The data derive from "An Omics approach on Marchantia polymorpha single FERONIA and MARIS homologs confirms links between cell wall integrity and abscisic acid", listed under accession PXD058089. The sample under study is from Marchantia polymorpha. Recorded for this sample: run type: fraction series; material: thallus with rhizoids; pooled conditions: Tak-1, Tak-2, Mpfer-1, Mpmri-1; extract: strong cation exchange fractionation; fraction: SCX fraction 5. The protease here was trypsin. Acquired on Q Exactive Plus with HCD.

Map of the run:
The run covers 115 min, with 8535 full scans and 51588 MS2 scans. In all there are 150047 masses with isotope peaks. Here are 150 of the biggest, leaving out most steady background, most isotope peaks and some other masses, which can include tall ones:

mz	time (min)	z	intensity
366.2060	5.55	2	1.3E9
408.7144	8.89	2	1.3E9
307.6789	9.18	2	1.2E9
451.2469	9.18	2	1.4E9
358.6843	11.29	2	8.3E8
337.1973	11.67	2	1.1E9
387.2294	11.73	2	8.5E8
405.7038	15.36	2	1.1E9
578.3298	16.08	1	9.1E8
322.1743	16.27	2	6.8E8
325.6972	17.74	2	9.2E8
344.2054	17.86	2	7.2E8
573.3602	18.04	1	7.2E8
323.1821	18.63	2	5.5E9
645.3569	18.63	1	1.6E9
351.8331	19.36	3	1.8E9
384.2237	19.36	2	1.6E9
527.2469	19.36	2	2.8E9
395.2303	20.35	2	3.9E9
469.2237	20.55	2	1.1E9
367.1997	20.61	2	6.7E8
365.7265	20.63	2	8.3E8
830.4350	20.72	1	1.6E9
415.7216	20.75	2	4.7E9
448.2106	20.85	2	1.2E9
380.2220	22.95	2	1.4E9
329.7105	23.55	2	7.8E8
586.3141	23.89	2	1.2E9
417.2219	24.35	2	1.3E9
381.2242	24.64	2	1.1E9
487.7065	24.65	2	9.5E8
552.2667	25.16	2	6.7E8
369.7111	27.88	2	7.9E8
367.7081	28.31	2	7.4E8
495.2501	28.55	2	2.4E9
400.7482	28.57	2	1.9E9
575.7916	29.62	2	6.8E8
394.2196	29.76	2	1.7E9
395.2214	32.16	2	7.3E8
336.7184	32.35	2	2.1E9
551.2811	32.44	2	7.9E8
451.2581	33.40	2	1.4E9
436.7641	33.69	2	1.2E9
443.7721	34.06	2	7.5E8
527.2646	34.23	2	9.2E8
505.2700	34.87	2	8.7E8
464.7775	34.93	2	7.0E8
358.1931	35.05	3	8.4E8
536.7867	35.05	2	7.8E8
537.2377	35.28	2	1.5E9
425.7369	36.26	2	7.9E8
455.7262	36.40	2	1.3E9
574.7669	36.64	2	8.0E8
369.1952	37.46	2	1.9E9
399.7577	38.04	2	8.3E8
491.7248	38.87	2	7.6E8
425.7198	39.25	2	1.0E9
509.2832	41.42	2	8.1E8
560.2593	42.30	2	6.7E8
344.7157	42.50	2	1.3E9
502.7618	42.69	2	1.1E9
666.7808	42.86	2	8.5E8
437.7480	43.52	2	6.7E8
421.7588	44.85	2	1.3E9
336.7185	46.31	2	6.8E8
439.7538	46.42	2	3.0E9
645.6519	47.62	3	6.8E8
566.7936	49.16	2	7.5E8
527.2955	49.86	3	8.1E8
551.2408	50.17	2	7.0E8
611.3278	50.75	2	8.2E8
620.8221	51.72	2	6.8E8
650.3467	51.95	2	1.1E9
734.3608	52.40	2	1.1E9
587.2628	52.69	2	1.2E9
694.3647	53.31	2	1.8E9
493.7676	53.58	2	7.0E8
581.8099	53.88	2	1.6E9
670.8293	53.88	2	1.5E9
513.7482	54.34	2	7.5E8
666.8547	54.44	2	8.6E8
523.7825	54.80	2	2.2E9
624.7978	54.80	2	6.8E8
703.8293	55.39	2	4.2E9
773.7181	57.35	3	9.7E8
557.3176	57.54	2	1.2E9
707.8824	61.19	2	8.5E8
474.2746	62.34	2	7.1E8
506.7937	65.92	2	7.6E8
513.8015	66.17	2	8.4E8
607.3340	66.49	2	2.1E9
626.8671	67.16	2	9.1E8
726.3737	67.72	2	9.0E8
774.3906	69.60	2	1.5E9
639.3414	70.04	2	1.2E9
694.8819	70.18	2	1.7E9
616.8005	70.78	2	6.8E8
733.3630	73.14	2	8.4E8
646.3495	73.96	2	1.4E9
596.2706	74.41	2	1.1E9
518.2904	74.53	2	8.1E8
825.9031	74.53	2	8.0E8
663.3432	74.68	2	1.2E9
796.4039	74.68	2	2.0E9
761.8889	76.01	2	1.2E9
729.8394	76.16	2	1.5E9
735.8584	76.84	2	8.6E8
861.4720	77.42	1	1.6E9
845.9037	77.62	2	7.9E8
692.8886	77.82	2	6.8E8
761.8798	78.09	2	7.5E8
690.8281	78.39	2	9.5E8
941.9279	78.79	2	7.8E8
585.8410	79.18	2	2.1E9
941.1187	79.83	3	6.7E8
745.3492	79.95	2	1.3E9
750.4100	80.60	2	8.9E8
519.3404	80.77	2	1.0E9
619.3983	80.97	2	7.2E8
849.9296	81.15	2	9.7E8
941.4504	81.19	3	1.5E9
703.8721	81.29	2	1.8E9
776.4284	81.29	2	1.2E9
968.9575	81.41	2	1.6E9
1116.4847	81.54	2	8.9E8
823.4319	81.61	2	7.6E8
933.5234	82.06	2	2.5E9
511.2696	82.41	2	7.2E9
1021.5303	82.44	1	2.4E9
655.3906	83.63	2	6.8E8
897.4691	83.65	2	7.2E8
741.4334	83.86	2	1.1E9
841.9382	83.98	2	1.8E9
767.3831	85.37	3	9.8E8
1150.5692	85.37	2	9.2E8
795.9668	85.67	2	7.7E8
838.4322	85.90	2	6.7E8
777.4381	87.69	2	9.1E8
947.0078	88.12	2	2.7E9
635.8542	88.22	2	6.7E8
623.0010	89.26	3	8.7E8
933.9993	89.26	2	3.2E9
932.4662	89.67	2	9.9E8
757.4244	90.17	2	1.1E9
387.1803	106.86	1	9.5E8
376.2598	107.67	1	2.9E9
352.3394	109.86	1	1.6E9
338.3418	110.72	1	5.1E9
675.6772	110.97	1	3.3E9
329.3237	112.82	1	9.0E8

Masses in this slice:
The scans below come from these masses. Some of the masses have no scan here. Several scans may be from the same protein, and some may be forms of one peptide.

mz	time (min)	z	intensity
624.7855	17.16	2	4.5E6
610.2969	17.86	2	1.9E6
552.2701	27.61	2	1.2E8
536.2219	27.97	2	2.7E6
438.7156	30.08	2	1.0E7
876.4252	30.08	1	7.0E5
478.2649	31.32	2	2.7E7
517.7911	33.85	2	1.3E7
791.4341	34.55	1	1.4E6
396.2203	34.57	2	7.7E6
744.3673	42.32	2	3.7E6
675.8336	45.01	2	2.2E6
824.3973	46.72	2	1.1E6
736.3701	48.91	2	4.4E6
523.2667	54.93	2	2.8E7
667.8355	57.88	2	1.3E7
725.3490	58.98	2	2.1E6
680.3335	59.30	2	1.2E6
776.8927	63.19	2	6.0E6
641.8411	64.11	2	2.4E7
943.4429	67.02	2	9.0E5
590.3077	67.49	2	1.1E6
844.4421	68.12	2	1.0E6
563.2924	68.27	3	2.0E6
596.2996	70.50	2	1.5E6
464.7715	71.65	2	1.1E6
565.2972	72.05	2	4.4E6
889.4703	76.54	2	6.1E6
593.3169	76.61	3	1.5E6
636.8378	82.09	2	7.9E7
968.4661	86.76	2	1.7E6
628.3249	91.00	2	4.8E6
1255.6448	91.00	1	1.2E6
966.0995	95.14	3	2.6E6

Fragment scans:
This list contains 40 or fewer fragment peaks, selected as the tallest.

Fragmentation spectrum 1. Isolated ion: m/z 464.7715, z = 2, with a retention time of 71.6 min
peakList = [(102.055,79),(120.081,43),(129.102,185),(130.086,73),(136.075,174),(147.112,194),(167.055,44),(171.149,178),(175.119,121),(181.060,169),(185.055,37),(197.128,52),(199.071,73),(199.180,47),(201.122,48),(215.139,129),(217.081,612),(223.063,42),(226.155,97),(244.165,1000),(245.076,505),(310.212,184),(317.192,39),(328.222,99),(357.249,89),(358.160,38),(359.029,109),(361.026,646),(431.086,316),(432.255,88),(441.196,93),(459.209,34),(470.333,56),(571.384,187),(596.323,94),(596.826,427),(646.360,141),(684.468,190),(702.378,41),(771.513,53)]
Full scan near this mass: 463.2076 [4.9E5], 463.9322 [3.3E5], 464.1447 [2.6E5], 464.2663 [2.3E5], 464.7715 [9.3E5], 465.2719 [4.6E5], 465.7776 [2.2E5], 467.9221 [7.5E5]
Annotation:
ion	m/z
imm(E)	102.055
y1-H2O	129.102
y1-NH3	130.086
y1	147.112
int. LT-H2O	197.128
int. LT	215.139
a2	217.081
y2-H2O	226.155
y2	244.165
b2	245.076
int. LTL-H2O	310.212
int. LTL	328.222
y3	357.249
b3	358.160
b4-H2O	441.196
b4	459.209
y4	470.333
y5	571.384
y6	684.468
Potential peptides: {"DELTLIPK": "99%"}

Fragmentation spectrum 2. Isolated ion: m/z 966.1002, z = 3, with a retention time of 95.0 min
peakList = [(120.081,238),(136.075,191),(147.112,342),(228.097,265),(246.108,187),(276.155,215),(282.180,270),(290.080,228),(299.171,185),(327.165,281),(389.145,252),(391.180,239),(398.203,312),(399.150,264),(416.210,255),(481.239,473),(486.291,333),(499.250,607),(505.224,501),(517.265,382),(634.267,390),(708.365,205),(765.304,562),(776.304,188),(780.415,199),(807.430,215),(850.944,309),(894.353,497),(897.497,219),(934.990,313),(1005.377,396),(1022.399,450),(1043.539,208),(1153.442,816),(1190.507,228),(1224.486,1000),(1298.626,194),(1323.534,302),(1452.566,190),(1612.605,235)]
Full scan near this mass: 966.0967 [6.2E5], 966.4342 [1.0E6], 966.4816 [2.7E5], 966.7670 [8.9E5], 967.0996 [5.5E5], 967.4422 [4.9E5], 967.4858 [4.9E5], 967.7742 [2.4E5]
Annotation:
ion	m/z
y1	147.112
b3-H2O	228.097
b3	246.108
y2	276.155
int. PLA	282.180
int. C(+57.02)E	290.080
b4-H2O	327.165
int. C(+57.02)EV	389.145
y3	391.180
b5-H2O	398.203
b5	416.210
b6-H2O	499.250
y4	505.224
b6	517.265
y5	634.267
y6	765.304
b9-H2O	780.415
y7	894.353
b10	897.497
y8-NH3	1005.377
y8	1022.399
y9	1153.442
y22(2+)	1190.507
y10	1224.486
y11	1323.534
y12	1452.566
y13	1612.605
Potential peptides: {"SGTVATPLAVGMGAAC(+57.02)EVAMQEMENDEK": "99%"}

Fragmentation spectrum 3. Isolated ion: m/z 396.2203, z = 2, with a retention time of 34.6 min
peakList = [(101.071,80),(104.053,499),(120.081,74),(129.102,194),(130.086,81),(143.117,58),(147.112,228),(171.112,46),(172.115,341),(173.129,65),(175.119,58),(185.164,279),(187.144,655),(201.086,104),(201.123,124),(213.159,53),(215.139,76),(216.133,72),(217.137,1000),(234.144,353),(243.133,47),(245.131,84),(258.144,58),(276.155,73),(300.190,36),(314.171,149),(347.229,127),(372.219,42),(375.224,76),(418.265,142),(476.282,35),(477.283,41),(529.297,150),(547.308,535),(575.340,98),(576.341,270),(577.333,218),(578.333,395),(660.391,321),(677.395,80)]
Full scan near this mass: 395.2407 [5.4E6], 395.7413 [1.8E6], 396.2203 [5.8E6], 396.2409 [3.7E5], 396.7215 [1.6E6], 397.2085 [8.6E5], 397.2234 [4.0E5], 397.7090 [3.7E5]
Annotation:
ion	m/z
imm(M)	104.053
y1-H2O	129.102
y1-NH3	130.086
y1	147.112
int. EA	201.086
y4-NH3(2+)	201.123
int. IE-CO	215.139
y2-H2O	216.133
a2	217.137
y2	234.144
int. IE	243.133
b2	245.131
int. IEA	314.171
y3	347.229
y4	418.265
y5-H2O	529.297
y5	547.308
y6	660.391
Potential peptides: {"MIEALSK": "99%"}

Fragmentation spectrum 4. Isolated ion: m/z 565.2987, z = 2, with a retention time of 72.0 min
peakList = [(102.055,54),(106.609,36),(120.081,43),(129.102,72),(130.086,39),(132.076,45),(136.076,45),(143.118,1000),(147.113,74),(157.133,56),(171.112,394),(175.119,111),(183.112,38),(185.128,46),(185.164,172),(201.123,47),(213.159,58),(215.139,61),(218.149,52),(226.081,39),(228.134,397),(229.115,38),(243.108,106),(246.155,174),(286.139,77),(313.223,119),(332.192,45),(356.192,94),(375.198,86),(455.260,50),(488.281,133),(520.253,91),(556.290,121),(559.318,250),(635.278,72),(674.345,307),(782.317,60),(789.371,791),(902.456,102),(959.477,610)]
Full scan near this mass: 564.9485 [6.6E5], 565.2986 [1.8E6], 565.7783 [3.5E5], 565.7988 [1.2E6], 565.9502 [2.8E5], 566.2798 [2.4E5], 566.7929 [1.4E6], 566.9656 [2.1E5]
Annotation:
ion	m/z
imm(E)	102.055
a2	143.118
int. AL-CO	157.133
b2	171.112
y1	175.119
int. AL	185.128
b3	228.134
y2	246.155
int. GLD	286.139
y3	375.198
y4	488.281
precursor-H2O(2+)	556.290
y5	559.318
y6	674.345
y7	789.371
y8	902.456
y9	959.477
Potential peptides: {"GLGLDDALEAR": "99%"}

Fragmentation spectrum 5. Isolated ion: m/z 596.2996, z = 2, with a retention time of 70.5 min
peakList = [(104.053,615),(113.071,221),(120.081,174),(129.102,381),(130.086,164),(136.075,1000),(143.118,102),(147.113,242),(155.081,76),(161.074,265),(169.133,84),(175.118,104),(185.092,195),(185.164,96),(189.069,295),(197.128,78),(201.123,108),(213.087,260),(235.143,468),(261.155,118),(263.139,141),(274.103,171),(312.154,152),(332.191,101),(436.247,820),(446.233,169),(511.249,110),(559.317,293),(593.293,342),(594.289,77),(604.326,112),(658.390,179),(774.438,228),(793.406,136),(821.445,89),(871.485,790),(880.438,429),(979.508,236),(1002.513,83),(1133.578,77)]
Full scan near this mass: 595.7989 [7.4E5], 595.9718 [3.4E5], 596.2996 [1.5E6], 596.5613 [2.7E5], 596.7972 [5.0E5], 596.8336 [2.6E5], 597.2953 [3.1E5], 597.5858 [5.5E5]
Annotation:
ion	m/z
imm(F)	120.081
y1-H2O	129.102
y1-NH3	130.086
y1	147.113
a2	185.092
b2	213.087
b3	312.154
y5	593.293
y7	793.406
y8	880.438
y9	979.508
Potential peptides: {"DPVSSLPSFDK": "99%"}
Further peaks fit a co-eluting peptide: VYSGEVTAGTYVLNANK, 3+, precursor 595.97. Ions: y2 261.155, b2 263.139, y3 332.191, y4 446.233, y5 559.317, y6 658.390, y7 821.445

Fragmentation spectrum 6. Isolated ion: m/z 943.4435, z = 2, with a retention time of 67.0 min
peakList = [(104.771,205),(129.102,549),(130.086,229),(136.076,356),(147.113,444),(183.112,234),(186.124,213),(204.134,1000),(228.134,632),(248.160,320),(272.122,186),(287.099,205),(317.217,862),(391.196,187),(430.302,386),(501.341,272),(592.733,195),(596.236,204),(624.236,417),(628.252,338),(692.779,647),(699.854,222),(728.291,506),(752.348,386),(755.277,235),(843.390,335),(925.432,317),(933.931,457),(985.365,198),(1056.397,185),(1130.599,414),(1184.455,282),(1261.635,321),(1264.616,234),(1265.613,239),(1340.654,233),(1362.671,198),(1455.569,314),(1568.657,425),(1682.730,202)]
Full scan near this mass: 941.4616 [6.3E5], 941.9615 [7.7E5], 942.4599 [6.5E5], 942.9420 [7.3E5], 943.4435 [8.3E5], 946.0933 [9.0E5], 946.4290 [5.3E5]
Annotation:
ion	m/z
y1-H2O	129.102
y1-NH3	130.086
y1	147.113
y2-H2O	186.124
y2	204.134
int. AEA	272.122
y3	317.217
y4	430.302
y5	501.341
b11(2+)	592.733
a6	596.236
b6	624.236
b12(2+)	628.252
b13(2+)	692.779
y13(2+)	699.854
b14(2+)	728.291
b7	755.277
y16(2+)	843.390
precursor-H2O(2+)	933.931
b9	985.365
b10	1056.397
y11	1130.599
b11	1184.455
y12	1261.635
b14	1455.569
b15	1568.657
Potential peptides: {"AQGDDHMTEAQAEALLGK picked at isotope +1": "99%"}

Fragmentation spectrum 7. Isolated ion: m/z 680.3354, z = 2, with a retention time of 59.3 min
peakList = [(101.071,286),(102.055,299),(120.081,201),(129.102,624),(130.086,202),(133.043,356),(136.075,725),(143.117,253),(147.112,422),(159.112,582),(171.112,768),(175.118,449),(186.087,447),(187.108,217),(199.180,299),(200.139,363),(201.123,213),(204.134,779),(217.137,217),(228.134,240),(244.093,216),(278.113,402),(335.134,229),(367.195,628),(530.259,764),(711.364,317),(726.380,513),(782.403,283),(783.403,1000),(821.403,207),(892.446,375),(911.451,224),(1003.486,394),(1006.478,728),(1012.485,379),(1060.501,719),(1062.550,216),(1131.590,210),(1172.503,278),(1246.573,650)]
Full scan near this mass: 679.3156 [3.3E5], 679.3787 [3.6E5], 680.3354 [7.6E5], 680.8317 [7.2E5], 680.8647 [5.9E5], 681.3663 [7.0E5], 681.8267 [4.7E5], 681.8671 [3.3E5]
Annotation:
ion	m/z
imm(E)	102.055
y1-H2O	129.102
y1-NH3	130.086
imm(Y)	136.075
a2	143.117
y1	147.112
b2	171.112
y2-NH3	187.108
y2	204.134
int. GEG	244.093
int. GGY	278.113
int. GGYG	335.134
y3	367.195
y4	530.259
y6	726.380
y7	783.403
y9	1003.486
y10	1060.501
y12	1246.573
Potential peptides: {"IGEGGYGPVYYGK": "99%"}

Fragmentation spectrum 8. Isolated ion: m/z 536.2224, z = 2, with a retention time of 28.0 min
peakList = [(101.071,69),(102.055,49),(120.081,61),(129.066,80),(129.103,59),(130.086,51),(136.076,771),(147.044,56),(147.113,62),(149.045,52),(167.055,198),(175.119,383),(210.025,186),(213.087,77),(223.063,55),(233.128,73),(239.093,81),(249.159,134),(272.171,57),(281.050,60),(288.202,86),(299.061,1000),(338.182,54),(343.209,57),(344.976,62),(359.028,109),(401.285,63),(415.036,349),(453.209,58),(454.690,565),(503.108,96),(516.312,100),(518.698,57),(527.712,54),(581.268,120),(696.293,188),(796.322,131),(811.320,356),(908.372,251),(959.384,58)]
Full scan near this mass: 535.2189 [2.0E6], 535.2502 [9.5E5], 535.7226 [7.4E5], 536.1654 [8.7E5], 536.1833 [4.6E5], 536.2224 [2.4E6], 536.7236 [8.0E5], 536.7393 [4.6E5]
Annotation:
ion	m/z
imm(Q)	101.071
imm(Y)	136.076
y1	175.119
int. PD	213.087
a2	233.128
y3	453.209
y7(2+)	454.690
precursor-NH3(2+)	527.712
y4	581.268
y5	696.293
y6	811.320
y7	908.372
Potential peptides: {"YPDDQYDR": "99%"}

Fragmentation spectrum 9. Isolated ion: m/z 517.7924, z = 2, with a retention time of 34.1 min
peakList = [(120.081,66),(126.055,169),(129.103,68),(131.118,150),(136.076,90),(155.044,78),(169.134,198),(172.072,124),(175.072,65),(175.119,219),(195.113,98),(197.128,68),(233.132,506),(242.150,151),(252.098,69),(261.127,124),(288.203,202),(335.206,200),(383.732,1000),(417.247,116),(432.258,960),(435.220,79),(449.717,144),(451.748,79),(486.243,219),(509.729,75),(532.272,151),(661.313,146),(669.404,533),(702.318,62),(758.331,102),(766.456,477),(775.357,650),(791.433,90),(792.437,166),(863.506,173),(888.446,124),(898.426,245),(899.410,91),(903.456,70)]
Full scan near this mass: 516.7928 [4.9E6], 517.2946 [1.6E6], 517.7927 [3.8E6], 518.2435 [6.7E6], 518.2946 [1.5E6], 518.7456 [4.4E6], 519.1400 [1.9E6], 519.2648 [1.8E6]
Annotation:
ion	m/z
b2-NH3	155.044
b2	172.072
y1	175.119
int. PP	195.113
b3-NH3	252.098
y6(2+)	335.206
y7(2+)	383.732
y8(2+)	432.258
y6	669.404
y7	766.456
y8	863.506
Potential peptides: {"GNPPPIVNAR": "90%"}

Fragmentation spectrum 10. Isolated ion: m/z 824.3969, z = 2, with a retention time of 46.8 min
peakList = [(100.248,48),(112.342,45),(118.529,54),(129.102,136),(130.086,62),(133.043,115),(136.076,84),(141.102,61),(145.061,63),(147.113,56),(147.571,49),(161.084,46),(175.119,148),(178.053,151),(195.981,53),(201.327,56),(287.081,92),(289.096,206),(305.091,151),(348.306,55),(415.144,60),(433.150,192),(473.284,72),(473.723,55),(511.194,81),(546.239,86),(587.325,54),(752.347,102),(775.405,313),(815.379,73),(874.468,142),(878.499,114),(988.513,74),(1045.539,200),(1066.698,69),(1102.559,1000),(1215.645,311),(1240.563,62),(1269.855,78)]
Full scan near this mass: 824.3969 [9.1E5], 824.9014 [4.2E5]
Annotation:
ion	m/z
imm(C(cam))	133.043
b2	145.061
y1	175.119
b3-H2O	287.081
int. C(+57.02)Q	289.096
b3	305.091
b4-H2O	415.144
b4	433.150
y5	473.284
b5	546.239
y6	587.325
y8	775.405
y9	874.468
y10	988.513
y11	1045.539
y12	1102.559
y13	1215.645
Potential peptides: {"GSC(+57.02)QIGGNVSTNAGGLR": "99%"}

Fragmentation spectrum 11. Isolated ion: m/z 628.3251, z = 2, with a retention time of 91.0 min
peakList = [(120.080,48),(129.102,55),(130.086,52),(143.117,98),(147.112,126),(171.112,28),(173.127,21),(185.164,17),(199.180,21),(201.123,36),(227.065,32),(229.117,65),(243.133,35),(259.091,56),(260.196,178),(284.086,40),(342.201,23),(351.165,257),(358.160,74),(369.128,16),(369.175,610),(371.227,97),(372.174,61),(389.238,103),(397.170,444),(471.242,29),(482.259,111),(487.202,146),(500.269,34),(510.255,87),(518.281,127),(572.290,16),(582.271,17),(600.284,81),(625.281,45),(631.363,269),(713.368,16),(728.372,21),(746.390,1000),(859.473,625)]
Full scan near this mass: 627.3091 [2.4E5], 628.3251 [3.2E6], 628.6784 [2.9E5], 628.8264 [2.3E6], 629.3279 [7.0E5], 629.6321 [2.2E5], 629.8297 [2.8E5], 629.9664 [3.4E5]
Annotation:
ion	m/z
y1-H2O	129.102
y1-NH3	130.086
int. GL-CO	143.117
y1	147.112
int. GL	171.112
int. ID-CO	201.123
b2	227.065
int. ID	229.117
int. LE	243.133
int. EE	259.091
y2	260.196
b3	284.086
int. LID	342.201
int. DLE	358.160
a4	369.175
y3-H2O	371.227
int. LEE	372.174
y3	389.238
b4	397.170
int. IDLE	471.242
a5	482.259
int. DLEE	487.202
y4-H2O	500.269
b5	510.255
y4	518.281
b6	625.281
y5	631.363
y6	746.390
y7	859.473
Potential peptides: {"(-17.03)-QDGLIDLEELK": "99%"}

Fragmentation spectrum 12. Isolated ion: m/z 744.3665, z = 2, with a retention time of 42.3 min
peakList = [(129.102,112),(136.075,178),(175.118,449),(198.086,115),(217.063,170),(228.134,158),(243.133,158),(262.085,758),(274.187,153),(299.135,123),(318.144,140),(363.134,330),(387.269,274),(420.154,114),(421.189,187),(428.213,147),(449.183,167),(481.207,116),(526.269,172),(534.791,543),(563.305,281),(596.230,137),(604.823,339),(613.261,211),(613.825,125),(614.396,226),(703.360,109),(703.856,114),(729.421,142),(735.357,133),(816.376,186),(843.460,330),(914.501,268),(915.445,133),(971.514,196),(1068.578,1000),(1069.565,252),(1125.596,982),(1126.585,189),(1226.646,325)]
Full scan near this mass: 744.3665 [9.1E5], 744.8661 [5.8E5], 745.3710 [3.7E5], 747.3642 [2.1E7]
Annotation:
ion	m/z
y1	175.118
b2-CH4SO	198.086
int. QV	228.134
b2	262.085
y2	274.187
b3-CH4SO	299.135
b3	363.134
y3	387.269
b4	420.154
y10(2+)	534.791
y11(2+)	563.305
y12-H2O(2+)	604.823
y12(2+)	613.825
y5	614.396
y6	729.421
precursor-H2O(2+)	735.357
y7	843.460
y8	914.501
y9	971.514
y10	1068.578
y11	1125.596
y12	1226.646
Potential peptides: {"M(+15.99)NTGPGANDQVLVR": "99%"}

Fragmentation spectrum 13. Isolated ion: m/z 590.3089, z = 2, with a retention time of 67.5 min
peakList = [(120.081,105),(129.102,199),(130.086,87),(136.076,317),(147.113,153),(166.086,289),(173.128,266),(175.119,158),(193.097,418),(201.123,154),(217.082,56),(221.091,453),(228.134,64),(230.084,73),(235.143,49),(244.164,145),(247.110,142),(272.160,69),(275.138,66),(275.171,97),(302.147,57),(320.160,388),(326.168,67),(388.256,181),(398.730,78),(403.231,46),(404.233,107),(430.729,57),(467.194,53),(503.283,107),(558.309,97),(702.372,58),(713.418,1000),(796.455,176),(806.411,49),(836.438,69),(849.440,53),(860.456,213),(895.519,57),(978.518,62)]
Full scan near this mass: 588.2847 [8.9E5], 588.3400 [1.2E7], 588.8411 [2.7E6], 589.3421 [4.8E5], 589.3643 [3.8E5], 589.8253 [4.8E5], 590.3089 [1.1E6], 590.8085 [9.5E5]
Annotation:
ion	m/z
y1-H2O	129.102
y1-NH3	130.086
imm(Y)	136.076
y1	147.113
a2	193.097
y2-NH3	201.123
b2	221.091
int. VM(+15.99)	247.110
y3	275.171
b3-H2O	302.147
b3	320.160
int. PLD	326.168
y4	388.256
y8-CH4SO(2+)	398.730
y8(2+)	430.729
b4	467.194
y5	503.283
precursor-CH4SO(2+)	558.309
y7	713.418
y8-CH4SO	796.455
y8	860.456
y9-CH4SO	895.519
Potential peptides: {"GYVM(+15.99)PLDLGAK": "99%"}

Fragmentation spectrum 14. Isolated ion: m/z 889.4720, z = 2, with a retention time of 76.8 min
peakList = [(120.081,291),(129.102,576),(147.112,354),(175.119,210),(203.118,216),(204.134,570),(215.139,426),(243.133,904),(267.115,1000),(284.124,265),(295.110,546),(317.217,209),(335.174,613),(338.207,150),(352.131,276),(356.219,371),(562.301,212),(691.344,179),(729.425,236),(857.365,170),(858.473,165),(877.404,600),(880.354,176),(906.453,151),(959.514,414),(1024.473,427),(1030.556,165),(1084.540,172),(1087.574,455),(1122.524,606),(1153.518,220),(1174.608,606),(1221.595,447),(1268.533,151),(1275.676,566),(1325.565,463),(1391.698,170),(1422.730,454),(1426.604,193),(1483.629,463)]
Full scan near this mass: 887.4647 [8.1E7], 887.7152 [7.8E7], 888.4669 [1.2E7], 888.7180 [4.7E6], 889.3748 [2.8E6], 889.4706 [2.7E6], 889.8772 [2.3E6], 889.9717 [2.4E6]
Annotation:
ion	m/z
imm(F)	120.081
y1-H2O	129.102
y1	147.112
a2	215.139
b2	243.133
y3	317.217
b3-H2O	338.207
b3	356.219
y7	729.425
y8	858.473
y9	959.514
y10	1030.556
y11	1087.574
y12	1174.608
y13	1275.676
y14	1422.730
Potential peptides: {"EIIFTSGATEANNIAVK": "99%"}
Further peaks fit a co-eluting peptide: M(+15.99)FGTGDEFGEENIMGK, 2+, precursor 889.37. Ions: y2 204.134, b2 295.110, y3 335.174, b3 352.131, y5 562.301, y6 691.344, y8 877.404, y9 1024.473, y10 1153.518, y12 1325.565, y14 1483.629

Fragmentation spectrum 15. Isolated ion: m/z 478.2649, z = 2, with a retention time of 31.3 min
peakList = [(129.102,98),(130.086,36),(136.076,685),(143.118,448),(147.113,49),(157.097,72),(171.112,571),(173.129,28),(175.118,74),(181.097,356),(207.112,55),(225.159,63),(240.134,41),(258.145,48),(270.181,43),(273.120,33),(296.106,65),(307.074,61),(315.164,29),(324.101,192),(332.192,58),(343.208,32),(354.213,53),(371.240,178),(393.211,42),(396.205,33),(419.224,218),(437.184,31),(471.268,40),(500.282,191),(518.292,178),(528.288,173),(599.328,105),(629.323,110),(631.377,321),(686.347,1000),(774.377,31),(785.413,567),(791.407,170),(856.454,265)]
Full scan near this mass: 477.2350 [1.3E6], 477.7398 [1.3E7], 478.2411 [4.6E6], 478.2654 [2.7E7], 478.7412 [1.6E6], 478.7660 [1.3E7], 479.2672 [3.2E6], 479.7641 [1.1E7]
Annotation:
ion	m/z
a2	143.118
b2	171.112
y1	175.118
b3	270.181
y5(2+)	315.164
y3-NH3	354.213
y3	371.240
y7(2+)	393.211
y4	500.282
y5	629.323
y6	686.347
y7	785.413
y8	856.454
Potential peptides: {"VAVGEEPVR": "99%"}
Further peaks fit a co-eluting peptide: VGLSAGGAPAR, 2+, precursor 478.27. Ions: b2 157.097, y3 343.208, y5 471.268, y6 528.288, y7 599.328

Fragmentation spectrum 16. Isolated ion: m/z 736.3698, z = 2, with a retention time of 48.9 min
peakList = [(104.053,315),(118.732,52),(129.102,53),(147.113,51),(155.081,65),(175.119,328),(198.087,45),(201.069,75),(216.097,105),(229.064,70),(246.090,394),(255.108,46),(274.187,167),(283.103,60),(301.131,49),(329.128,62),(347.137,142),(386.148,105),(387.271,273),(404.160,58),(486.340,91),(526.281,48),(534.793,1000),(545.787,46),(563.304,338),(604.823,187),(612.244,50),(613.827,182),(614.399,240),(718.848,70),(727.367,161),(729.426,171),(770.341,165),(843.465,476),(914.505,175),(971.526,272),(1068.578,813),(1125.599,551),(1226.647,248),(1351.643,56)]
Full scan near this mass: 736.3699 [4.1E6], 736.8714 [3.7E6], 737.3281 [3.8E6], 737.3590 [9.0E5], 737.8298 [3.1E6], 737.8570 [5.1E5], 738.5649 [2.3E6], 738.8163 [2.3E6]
Relative to scan 12, this peptide measures about 15.99 Da lighter. Recurring here: that scan's y8, y9, y10, y10(2+), y11, y11(2+), y12 and y12(2+). Shifted by that mass: scan 12's b2 to 246.090, b3 to 347.137, b4 to 404.160.
Annotation:
ion	m/z
imm(M)	104.053
int. GP	155.081
y1	175.119
int. NT-H2O	198.087
int. NT	216.097
b2-NH3	229.064
b2	246.090
y2	274.187
b3-H2O	329.128
b3	347.137
b4-H2O	386.148
y3	387.271
b4	404.160
y4	486.340
y10-NH3(2+)	526.281
y10(2+)	534.793
y11(2+)	563.304
y12-H2O(2+)	604.823
b7-NH3	612.244
y12(2+)	613.827
y5	614.399
precursor-H2O(2+)	727.367
y6	729.426
y7	843.465
y8	914.505
y9	971.526
y10	1068.578
y11	1125.599
y12	1226.647
Potential peptides: {"MNTGPGANDQVLVR": "99%"}

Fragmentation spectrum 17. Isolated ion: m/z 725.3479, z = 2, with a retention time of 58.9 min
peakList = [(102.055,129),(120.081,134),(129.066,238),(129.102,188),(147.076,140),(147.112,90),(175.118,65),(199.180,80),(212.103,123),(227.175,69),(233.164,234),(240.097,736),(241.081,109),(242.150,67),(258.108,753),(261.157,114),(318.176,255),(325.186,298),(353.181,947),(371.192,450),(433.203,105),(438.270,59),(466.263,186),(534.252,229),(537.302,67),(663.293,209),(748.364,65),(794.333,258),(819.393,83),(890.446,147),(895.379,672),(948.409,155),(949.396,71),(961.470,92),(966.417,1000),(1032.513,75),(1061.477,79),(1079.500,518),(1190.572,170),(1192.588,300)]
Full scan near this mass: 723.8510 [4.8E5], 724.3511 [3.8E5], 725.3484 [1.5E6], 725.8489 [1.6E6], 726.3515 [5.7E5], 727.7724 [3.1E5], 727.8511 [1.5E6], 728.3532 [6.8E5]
Annotation:
ion	m/z
a1	102.055
y1-H2O	129.102
y1	147.112
int. LL-CO	199.180
int. LL	227.175
b2-H2O	240.097
b2-NH3	241.081
int. QL	242.150
b2	258.108
y2	261.157
y3	318.176
b3-H2O	353.181
b3	371.192
y4	433.203
b4-H2O	466.263
y5	534.252
b5-H2O	537.302
y6	663.293
y7	794.333
y8	895.379
y9-H2O	948.409
y9-NH3	949.396
y9	966.417
y10	1079.500
y11	1192.588
Potential peptides: {"EQLLATMETDGNK": "99%"}

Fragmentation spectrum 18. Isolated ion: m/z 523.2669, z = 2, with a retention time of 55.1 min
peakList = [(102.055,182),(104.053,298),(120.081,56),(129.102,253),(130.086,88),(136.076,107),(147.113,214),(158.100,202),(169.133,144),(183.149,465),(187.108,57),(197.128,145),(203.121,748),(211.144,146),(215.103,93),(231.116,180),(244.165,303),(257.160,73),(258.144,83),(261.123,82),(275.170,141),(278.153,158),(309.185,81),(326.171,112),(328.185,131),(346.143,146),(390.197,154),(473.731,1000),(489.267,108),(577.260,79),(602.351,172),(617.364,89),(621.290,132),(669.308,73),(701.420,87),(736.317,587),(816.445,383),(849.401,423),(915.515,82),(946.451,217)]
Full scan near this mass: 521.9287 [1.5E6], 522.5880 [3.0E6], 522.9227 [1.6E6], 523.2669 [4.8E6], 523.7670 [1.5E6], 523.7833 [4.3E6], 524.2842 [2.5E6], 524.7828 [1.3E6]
Annotation:
ion	m/z
imm(E)	102.055
imm(M)	104.053
y1-H2O	129.102
y1-NH3	130.086
y1	147.113
a2	169.133
int. PI-CO	183.149
int. DV-CO	187.108
b2	197.128
int. PI	211.144
int. DV	215.103
y2-NH3	261.123
y2	278.153
int. PID	326.171
int. IDV	328.185
y8(2+)	473.731
y5	621.290
int. PIDVDE	669.308
y6	736.317
y7	849.401
y8	946.451
Potential peptides: {"VPIDVDEMK": "99%"}
Further peaks fit a co-eluting peptide: MVDVLVDQK, 2+, precursor 523.78. Ions: b2 231.116, y2 275.170, b3 346.143, y3 390.197, y4 489.267, y5 602.351, y6 701.420, y7 816.445, y8 915.515

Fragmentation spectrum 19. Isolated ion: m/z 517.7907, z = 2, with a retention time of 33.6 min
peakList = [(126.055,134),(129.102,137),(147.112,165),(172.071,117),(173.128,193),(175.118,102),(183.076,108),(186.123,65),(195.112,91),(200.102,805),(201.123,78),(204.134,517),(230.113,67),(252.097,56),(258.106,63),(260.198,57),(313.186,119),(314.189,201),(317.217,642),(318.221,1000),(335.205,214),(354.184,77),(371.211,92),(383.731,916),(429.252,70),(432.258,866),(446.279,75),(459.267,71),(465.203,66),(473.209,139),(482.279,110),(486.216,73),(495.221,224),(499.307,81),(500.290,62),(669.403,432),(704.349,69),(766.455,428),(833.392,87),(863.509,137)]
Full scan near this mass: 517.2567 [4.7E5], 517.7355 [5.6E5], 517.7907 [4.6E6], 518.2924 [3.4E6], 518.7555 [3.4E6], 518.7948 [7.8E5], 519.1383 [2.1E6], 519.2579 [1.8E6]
The same precursor as scan 9. Shared peaks include scan 9's b2, y1, y6, y6(2+), y7, y7(2+), y8 and y8(2+).
Annotation:
ion	m/z
b2	172.071
y1	175.118
b3-NH3	252.097
y6(2+)	335.205
y7(2+)	383.731
y8(2+)	432.258
y4	459.267
y6	669.403
y7	766.455
y8	863.509
Potential peptides: {"GNPPPIVNAR": "99%"}

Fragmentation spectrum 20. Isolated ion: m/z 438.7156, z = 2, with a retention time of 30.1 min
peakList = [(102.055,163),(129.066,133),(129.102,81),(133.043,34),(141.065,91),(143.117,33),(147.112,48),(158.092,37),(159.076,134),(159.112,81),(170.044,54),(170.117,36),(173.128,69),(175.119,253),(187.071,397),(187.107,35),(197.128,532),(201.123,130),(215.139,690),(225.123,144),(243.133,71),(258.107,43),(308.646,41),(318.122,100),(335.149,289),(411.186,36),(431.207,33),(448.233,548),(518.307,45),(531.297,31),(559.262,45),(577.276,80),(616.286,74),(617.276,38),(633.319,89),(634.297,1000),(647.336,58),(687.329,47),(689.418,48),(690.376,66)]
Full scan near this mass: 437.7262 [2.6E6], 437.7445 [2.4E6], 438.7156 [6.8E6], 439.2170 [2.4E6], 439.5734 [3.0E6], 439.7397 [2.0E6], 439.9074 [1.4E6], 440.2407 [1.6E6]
Annotation:
ion	m/z
a1	102.055
imm(C(cam))	133.043
y1-NH3	158.092
int. GE-CO	159.076
y1	175.119
int. GE	187.071
a2	215.139
b2-H2O	225.123
b2	243.133
y5-H2O(2+)	308.646
y2-NH3	318.122
y2	335.149
b4-H2O	411.186
y3-NH3	431.207
y3	448.233
y4-H2O	559.262
y4	577.276
y5-H2O	616.286
y5-NH3	617.276
y5	634.297
Potential peptides: {"EIGEIC(+57.02)R": "99%"}

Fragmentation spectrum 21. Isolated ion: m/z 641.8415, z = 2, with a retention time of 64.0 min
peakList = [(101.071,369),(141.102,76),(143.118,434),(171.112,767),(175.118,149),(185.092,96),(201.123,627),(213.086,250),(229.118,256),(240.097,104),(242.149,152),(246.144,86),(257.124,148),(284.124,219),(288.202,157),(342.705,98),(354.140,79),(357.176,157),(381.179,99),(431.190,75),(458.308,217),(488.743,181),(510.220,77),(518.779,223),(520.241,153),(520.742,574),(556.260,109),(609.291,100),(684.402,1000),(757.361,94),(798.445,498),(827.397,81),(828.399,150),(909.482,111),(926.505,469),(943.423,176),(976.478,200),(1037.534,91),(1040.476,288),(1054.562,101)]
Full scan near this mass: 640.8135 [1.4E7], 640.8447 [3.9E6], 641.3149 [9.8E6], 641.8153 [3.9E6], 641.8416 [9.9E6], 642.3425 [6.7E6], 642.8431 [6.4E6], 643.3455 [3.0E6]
Annotation:
ion	m/z
imm(Q)	101.071
y1	175.118
a2	201.123
b2	229.118
int. QQ	257.124
int. PEG	284.124
y2	288.202
y6(2+)	342.705
b3	357.176
y4	458.308
y9-H2O(2+)	518.779
y6	684.402
y7	798.445
y8-NH3	909.482
y8	926.505
y9-NH3	1037.534
y9	1054.562
Potential peptides: {"DLQQNPEGILR": "99%"}
Further peaks fit a co-eluting peptide: GLAPDAFVESM(+15.99)K, 2+, precursor 640.81. Ions: b2 171.112, b3 242.149, y3 381.179, y4 510.220, y5 609.291, y7 827.397

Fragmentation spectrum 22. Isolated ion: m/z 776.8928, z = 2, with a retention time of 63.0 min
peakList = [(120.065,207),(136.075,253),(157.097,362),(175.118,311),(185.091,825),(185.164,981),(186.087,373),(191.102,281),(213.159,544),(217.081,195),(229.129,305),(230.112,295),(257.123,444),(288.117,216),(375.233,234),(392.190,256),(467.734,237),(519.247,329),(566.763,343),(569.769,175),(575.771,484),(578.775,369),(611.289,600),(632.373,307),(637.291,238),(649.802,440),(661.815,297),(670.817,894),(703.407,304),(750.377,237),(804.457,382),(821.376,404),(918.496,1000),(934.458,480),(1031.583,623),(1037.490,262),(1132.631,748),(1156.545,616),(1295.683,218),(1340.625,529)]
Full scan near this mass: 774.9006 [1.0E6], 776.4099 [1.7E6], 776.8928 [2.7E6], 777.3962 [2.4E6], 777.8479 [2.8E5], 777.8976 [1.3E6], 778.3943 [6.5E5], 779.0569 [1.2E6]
Annotation:
ion	m/z
y1	120.065
a2	185.164
y2	191.102
b2	213.159
int. SEA	288.117
b9(2+)	467.734
y11-H2O(2+)	569.769
y11(2+)	578.775
int. PSESHV	637.291
y13-H2O(2+)	661.815
y13(2+)	670.817
b9	934.458
y11	1156.545
y13	1340.625
Potential peptides: {"VLPSPSESHVISEAT": "90%"}
Further peaks fit a co-eluting peptide: AGGAYTLNTASAVTVR, 2+, precursor 776.41. Ions: y1 175.118, b3 186.087, b4 257.123, y3 375.233, y6 632.373, y7 703.407, y8 804.457, y9 918.496, y10 1031.583, y11 1132.631, y12 1295.683

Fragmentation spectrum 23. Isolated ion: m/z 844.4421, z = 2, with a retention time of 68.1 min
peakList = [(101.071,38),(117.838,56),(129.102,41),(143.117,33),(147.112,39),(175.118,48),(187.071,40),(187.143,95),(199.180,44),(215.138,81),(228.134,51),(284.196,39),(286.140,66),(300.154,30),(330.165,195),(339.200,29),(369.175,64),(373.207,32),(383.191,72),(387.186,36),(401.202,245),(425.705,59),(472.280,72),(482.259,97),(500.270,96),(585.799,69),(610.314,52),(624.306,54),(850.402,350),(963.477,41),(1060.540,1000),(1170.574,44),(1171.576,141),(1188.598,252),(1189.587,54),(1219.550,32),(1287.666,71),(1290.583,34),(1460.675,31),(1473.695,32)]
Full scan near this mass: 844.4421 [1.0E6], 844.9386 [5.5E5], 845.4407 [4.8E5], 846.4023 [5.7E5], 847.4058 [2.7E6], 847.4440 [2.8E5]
Annotation:
ion	m/z
imm(Q)	101.071
y1	175.118
int. DA	187.071
a2	187.143
b2	215.138
int. VQ	228.134
int. DAV	286.140
int. LDA	300.154
b3	330.165
int. QPI	339.200
a4	373.207
b4-H2O	383.191
b4	401.202
y7(2+)	425.705
b5-H2O	482.259
b5	500.270
y10-H2O(2+)	585.799
b6-H2O	610.314
y5	624.306
y7	850.402
y8	963.477
y9	1060.540
y10-NH3	1171.576
y10	1188.598
y11	1287.666
Potential peptides: {"TLDAVQPIPESAQYR": "90%"}

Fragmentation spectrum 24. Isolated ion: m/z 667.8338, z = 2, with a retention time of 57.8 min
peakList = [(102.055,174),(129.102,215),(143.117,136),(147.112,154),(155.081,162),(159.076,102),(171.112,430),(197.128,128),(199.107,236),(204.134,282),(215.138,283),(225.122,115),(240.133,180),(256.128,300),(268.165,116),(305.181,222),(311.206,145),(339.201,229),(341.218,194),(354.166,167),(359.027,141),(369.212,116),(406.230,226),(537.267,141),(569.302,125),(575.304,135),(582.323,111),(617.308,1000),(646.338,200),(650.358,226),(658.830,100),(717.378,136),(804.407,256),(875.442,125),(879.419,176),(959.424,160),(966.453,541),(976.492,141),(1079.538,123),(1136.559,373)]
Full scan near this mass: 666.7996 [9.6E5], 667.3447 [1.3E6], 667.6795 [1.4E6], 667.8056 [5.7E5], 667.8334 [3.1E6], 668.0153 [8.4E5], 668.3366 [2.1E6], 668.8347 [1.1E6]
Annotation:
ion	m/z
y1-H2O	129.102
y1	147.112
int. PG	155.081
int. TG	159.076
a2	171.112
b2	199.107
y2	204.134
b3	256.128
int. PGL	268.165
y3	305.181
a4	341.218
b4	369.212
y4	406.230
y5	537.267
y12(2+)	617.308
y6	650.358
precursor-H2O(2+)	658.830
y8	879.419
y9	966.453
y10	1079.538
y11	1136.559
Potential peptides: {"TPGLSNDLMTTGK": "99%"}
Further peaks fit a co-eluting peptide: ELEAPKQEVTASAAAVEEK, 3+, precursor 667.35. Ions: y5 575.304, y6 646.338, y7 717.378, y8 804.407, y9 875.442, y10 976.492

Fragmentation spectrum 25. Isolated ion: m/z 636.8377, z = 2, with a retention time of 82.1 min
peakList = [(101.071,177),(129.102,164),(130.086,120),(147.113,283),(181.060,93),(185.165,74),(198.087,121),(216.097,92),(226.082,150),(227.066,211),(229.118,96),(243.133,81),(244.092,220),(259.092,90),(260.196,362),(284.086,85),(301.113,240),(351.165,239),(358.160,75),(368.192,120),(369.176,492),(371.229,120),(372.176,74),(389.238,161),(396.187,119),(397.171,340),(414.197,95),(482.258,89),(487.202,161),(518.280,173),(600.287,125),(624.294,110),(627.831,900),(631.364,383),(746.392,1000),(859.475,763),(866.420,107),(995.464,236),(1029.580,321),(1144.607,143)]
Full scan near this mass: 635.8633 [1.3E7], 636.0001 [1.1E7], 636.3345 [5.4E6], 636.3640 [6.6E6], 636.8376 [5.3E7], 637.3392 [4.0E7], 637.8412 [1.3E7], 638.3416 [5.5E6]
Compared with scan 11, the neutral mass is about 17.03 Da heavier. The peaks in common include that scan's y1, y2, y3, y4, y5, y6 and y7. Shifted by that mass: that scan's b2 to 244.092, b3 to 301.113, b4 to 414.197.
Annotation:
ion	m/z
a1	101.071
y1-H2O	129.102
y1-NH3	130.086
y1	147.113
a2	216.097
b2-H2O	226.082
b2-NH3	227.066
int. ID	229.118
int. LE	243.133
b2	244.092
int. EE	259.092
y2	260.196
b3-NH3	284.086
b3	301.113
int. DLE	358.160
y3-H2O	371.229
int. LEE	372.176
y3	389.238
b4-H2O	396.187
b4-NH3	397.171
b4	414.197
int. DLEE	487.202
y4	518.280
b6-H2O	624.294
precursor-H2O(2+)	627.831
y5	631.364
y6	746.392
y7	859.475
b8-H2O	866.420
b9-H2O	995.464
y9	1029.580
y10	1144.607
Potential peptides: {"QDGLIDLEELK": "99%"}

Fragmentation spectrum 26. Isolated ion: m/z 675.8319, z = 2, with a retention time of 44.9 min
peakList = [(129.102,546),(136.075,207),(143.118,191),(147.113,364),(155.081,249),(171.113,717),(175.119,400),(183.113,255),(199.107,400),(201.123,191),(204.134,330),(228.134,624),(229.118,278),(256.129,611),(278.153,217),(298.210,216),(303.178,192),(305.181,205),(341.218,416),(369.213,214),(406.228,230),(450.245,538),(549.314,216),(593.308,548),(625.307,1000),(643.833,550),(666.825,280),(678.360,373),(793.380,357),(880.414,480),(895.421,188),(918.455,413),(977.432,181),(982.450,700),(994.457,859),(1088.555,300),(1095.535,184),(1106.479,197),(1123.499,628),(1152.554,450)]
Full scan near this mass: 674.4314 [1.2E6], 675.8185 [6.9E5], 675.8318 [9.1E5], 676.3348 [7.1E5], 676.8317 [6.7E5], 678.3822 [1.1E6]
Compared with scan 24, this peptide measures about 16.00 Da heavier. The peaks in common include scan 24's b2, b3, b4, y1, y2, y3 and y4. Shifted by that mass, divided by the ion's charge: that scan's y8 to 895.421, y9 to 982.450, y10 to 1095.535, y11 to 1152.554, y12(2+) to 625.307.
Annotation:
ion	m/z
y1-H2O	129.102
y1	147.113
int. PG	155.081
a2	171.113
int. LS-H2O	183.113
b2	199.107
int. LS	201.123
y2	204.134
a3	228.134
int. DL	229.118
b3	256.129
y3	305.181
a4	341.218
b4	369.213
y4	406.228
y12-CH4SO(2+)	593.308
y12(2+)	625.307
precursor-CH4SO(2+)	643.833
precursor-H2O(2+)	666.825
y8	895.421
y9-CH4SO	918.455
y9	982.450
y11-CH4SO	1088.555
y10	1095.535
y11	1152.554
Potential peptides: {"TPGLSNDLM(+15.99)TTGK": "99%"}
Further peaks fit a co-eluting peptide: GAVENSDEVFQR, 2+, precursor 675.82. Ions: y1 175.119, y2 303.178, y3 450.245, y4 549.314, y5 678.360, y6 793.380, y7 880.414, y8 994.457, y9 1123.499

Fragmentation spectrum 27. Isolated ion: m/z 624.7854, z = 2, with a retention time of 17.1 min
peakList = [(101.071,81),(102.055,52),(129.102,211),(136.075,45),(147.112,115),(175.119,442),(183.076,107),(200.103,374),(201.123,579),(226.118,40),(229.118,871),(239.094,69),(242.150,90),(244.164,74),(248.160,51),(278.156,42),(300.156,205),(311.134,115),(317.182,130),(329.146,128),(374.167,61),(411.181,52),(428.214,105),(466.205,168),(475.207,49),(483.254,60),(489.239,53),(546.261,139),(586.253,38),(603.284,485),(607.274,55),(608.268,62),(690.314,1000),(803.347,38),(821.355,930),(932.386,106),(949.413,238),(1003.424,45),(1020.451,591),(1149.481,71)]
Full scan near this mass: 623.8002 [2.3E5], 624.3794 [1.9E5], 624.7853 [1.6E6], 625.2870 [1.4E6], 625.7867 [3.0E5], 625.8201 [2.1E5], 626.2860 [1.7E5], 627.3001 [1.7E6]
Annotation:
ion	m/z
imm(Q)	101.071
imm(E)	102.055
y1	175.119
int. AQ	200.103
a2	201.123
b2	229.118
b3	300.156
int. EAQ-H2O	311.134
int. EAQ	329.146
y8(2+)	411.181
b4	428.214
y9-H2O(2+)	466.205
y9(2+)	475.207
y4	489.239
y5	546.261
y6-NH3	586.253
y6	603.284
y7	690.314
y8-H2O	803.347
y8	821.355
y9-NH3	932.386
y9	949.413
y10-NH3	1003.424
y10	1020.451
Potential peptides: {"VEAQMSGGGQER": "99%"}

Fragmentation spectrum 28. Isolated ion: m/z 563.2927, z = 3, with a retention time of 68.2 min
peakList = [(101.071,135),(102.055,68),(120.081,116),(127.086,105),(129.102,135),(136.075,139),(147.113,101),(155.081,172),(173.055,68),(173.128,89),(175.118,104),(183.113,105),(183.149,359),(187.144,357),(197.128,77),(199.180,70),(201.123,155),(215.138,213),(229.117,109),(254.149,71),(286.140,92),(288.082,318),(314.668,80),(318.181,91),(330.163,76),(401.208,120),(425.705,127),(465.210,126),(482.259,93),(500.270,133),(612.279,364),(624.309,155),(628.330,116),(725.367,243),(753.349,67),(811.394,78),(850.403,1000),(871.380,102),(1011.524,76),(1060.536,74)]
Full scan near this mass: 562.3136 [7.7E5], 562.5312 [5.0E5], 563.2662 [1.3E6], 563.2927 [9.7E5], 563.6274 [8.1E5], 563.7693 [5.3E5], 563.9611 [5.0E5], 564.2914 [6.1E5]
The same neutral mass as scan 23, in a different charge state and at about the same time. Shared peaks include scan 23's b2, b3, b5, y1, y5, y7, y7(2+) and y9.
Annotation:
ion	m/z
imm(Q)	101.071
imm(E)	102.055
imm(Y)	136.075
y1	175.118
a2	187.144
b2-H2O	197.128
int. LD-CO	201.123
b2	215.138
int. LD	229.117
int. DAV	286.140
b3	330.163
y7(2+)	425.705
b5-H2O	482.259
b5	500.270
y5	624.309
b6	628.330
y6	753.349
y7	850.403
y9	1060.536
Potential peptides: {"TLDAVQPIPESAQYR": "99%"}

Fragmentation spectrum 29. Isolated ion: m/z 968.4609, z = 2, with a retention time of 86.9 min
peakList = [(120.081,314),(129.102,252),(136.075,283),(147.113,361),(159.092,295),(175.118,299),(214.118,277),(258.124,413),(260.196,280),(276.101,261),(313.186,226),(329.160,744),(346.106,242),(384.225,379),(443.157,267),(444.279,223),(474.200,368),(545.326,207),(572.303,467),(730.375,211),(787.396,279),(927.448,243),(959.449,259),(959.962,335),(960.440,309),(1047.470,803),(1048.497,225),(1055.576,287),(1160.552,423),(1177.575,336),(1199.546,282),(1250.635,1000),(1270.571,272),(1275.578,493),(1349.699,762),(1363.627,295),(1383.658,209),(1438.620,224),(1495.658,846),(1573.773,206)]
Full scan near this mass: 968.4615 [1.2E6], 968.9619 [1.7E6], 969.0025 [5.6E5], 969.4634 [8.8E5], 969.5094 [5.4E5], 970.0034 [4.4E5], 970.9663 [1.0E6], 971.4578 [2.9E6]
Annotation:
ion	m/z
y1-H2O	129.102
y1	147.113
imm(W)	159.092
y2	260.196
b2	276.101
b3-NH3	346.106
b4-NH3	443.157
y5	545.326
y13(2+)	787.396
precursor-H2O(2+)	959.449
y10-NH3	1160.552
y10	1177.575
y13	1573.773
Potential peptides: {"QM(+15.99)SPLWEM(+15.99)VQEGIDLK": "90%"}

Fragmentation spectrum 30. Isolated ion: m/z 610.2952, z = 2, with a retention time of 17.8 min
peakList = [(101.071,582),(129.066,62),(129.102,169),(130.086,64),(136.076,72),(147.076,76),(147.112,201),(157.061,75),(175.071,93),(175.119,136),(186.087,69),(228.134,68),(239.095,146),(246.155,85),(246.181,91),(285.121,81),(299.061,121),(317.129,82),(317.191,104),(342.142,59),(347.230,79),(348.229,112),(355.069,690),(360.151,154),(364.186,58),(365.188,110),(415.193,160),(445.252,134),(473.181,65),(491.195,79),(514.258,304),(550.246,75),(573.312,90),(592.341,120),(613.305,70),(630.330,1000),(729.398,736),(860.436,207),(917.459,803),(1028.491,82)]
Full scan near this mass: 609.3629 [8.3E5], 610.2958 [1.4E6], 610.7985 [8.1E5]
Annotation:
ion	m/z
imm(Q)	101.071
a2	147.076
b2-H2O	157.061
b2	175.071
y1	175.119
int. QG	186.087
y2	246.155
b3-H2O	285.121
int. QGM	317.129
y3	317.191
b4-H2O	342.142
b4	360.151
y4	445.252
b5-H2O	473.181
b5	491.195
y5	573.312
y6-NH3	613.305
y6	630.330
y7	729.398
y8	860.436
y9	917.459
y10-NH3	1028.491
Potential peptides: {"SSQGMVGQQAAR": "99%"}

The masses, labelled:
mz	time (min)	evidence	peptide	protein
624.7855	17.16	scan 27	VEAQMSGGGQER	cysteine desulfurase (A0A176WJF5)
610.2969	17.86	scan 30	SSQGMVGQQAAR	RuvB-like helicase (A0A176W6I0)
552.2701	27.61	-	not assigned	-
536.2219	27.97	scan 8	YPDDQYDR	Protein kinase domain-containing protein (A0A176WEH8)
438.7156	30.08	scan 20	EIGEIC(+57.02)R	cysteine desulfurase (A0A176WJF5)
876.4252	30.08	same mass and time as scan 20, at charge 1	EIGEIC(+57.02)R	cysteine desulfurase (A0A176WJF5)
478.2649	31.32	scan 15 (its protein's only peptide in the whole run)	VAVGEEPVR	Ferredoxin (A0A176VXL2) (rests on one peptide)
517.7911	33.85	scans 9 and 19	GNPPPIVNAR	Branched-chain-amino-acid aminotransferase-like protein 1 (A0AAF6AYH8)
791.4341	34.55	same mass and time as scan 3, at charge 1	MIEALSK	RuvB-like helicase (A0A176W6I0)
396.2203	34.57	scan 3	MIEALSK	RuvB-like helicase (A0A176W6I0)
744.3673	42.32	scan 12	M(+15.99)NTGPGANDQVLVR	Protein kinase domain-containing protein (A0A176WEH8)
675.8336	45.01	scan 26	TPGLSNDLM(+15.99)TTGK	Branched-chain-amino-acid aminotransferase-like protein 1 (A0AAF6AYH8)
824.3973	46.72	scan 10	GSC(+57.02)QIGGNVSTNAGGLR	D-2-hydroxyglutarate dehydrogenase (A0AAF6AKZ4)
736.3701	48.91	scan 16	MNTGPGANDQVLVR	Protein kinase domain-containing protein (A0A176WEH8)
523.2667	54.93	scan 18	VPIDVDEMK	cysteine desulfurase (A0A176WJF5)
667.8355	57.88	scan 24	TPGLSNDLMTTGK	Branched-chain-amino-acid aminotransferase-like protein 1 (A0AAF6AYH8)
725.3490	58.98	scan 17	EQLLATMETDGNK	Branched-chain-amino-acid aminotransferase-like protein 1 (A0AAF6AYH8)
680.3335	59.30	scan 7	IGEGGYGPVYYGK	Protein kinase domain-containing protein (A0A176WEH8)
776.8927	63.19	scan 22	VLPSPSESHVISEAT	D-2-hydroxyglutarate dehydrogenase (A0AAF6AKZ4)
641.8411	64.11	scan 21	DLQQNPEGILR	Branched-chain-amino-acid aminotransferase-like protein 1 (A0AAF6AYH8)
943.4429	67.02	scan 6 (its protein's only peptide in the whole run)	AQGDDHMTEAQAEALLGK picked at isotope +1	Phosphoinositide phospholipase C (A0A176W1V0) (rests on one peptide)
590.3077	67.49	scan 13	GYVM(+15.99)PLDLGAK	D-2-hydroxyglutarate dehydrogenase (A0AAF6AKZ4)
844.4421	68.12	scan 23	TLDAVQPIPESAQYR	NADH dehydrogenase [ubiquinone] 1 alpha subcomplex subunit 5 (A0A176VJ67)
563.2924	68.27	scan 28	TLDAVQPIPESAQYR	NADH dehydrogenase [ubiquinone] 1 alpha subcomplex subunit 5 (A0A176VJ67)
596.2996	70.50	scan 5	DPVSSLPSFDK	Branched-chain-amino-acid aminotransferase-like protein 1 (A0AAF6AYH8)
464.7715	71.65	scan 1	DELTLIPK	NADH dehydrogenase [ubiquinone] 1 alpha subcomplex subunit 5 (A0A176VJ67)
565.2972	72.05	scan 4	GLGLDDALEAR	RuvB-like helicase (A0A176W6I0)
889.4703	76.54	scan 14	EIIFTSGATEANNIAVK	cysteine desulfurase (A0A176WJF5)
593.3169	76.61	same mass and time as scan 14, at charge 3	EIIFTSGATEANNIAVK	cysteine desulfurase (A0A176WJF5)
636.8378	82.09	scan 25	QDGLIDLEELK	cysteine desulfurase (A0A176WJF5)
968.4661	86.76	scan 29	QM(+15.99)SPLWEM(+15.99)VQEGIDLK	a variant or close relative of cysteine desulfurase (A0A176WJF5)
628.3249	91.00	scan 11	(-17.03)-QDGLIDLEELK	cysteine desulfurase (A0A176WJF5)
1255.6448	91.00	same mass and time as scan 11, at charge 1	(-17.03)-QDGLIDLEELK	cysteine desulfurase (A0A176WJF5)
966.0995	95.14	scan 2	SGTVATPLAVGMGAAC(+57.02)EVAMQEMENDEK	cysteine desulfurase (A0A176WJF5)

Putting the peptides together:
- Scans 1, 23 and 28: 2 peptides of NADH dehydrogenase [ubiquinone] 1 alpha subcomplex subunit 5 (AXG93_2024s1100, A0A176VJ67). These scans cover residues 40-54 and 95-102 of its 134 residues.
- Scans 2, 11, 14, 18, 20, 25, 27 and 29: 7 peptides of cysteine desulfurase (AXG93_107s1240, A0A176WJF5) or of its close relatives.
- Scans 3, 4 and 30: 3 peptides of RuvB-like helicase (AXG93_1617s1250, A0A176W6I0). These scans cover residues 26-36, 38-49 and 175-181 of its 464 residues.
- Scans 5, 9, 17, 19, 21, 24 and 26: 5 peptides of Branched-chain-amino-acid aminotransferase-like protein 1 (Mp_3g07830, A0AAF6AYH8). These scans cover residues 78-90, 115-127, 134-144 and 169-189 of its 591 residues.
- Scans 7, 8, 12 and 16: 3 peptides of Protein kinase domain-containing protein (AXG93_2294s1280, A0A176WEH8). These scans cover residues 198-219 and 620-632 of its 919 residues.
- Scans 10, 13 and 22: 3 peptides of D-2-hydroxyglutarate dehydrogenase (Mp_1g03130, A0AAF6AKZ4). These scans cover residues 226-253 and 559-573 of its 573 residues.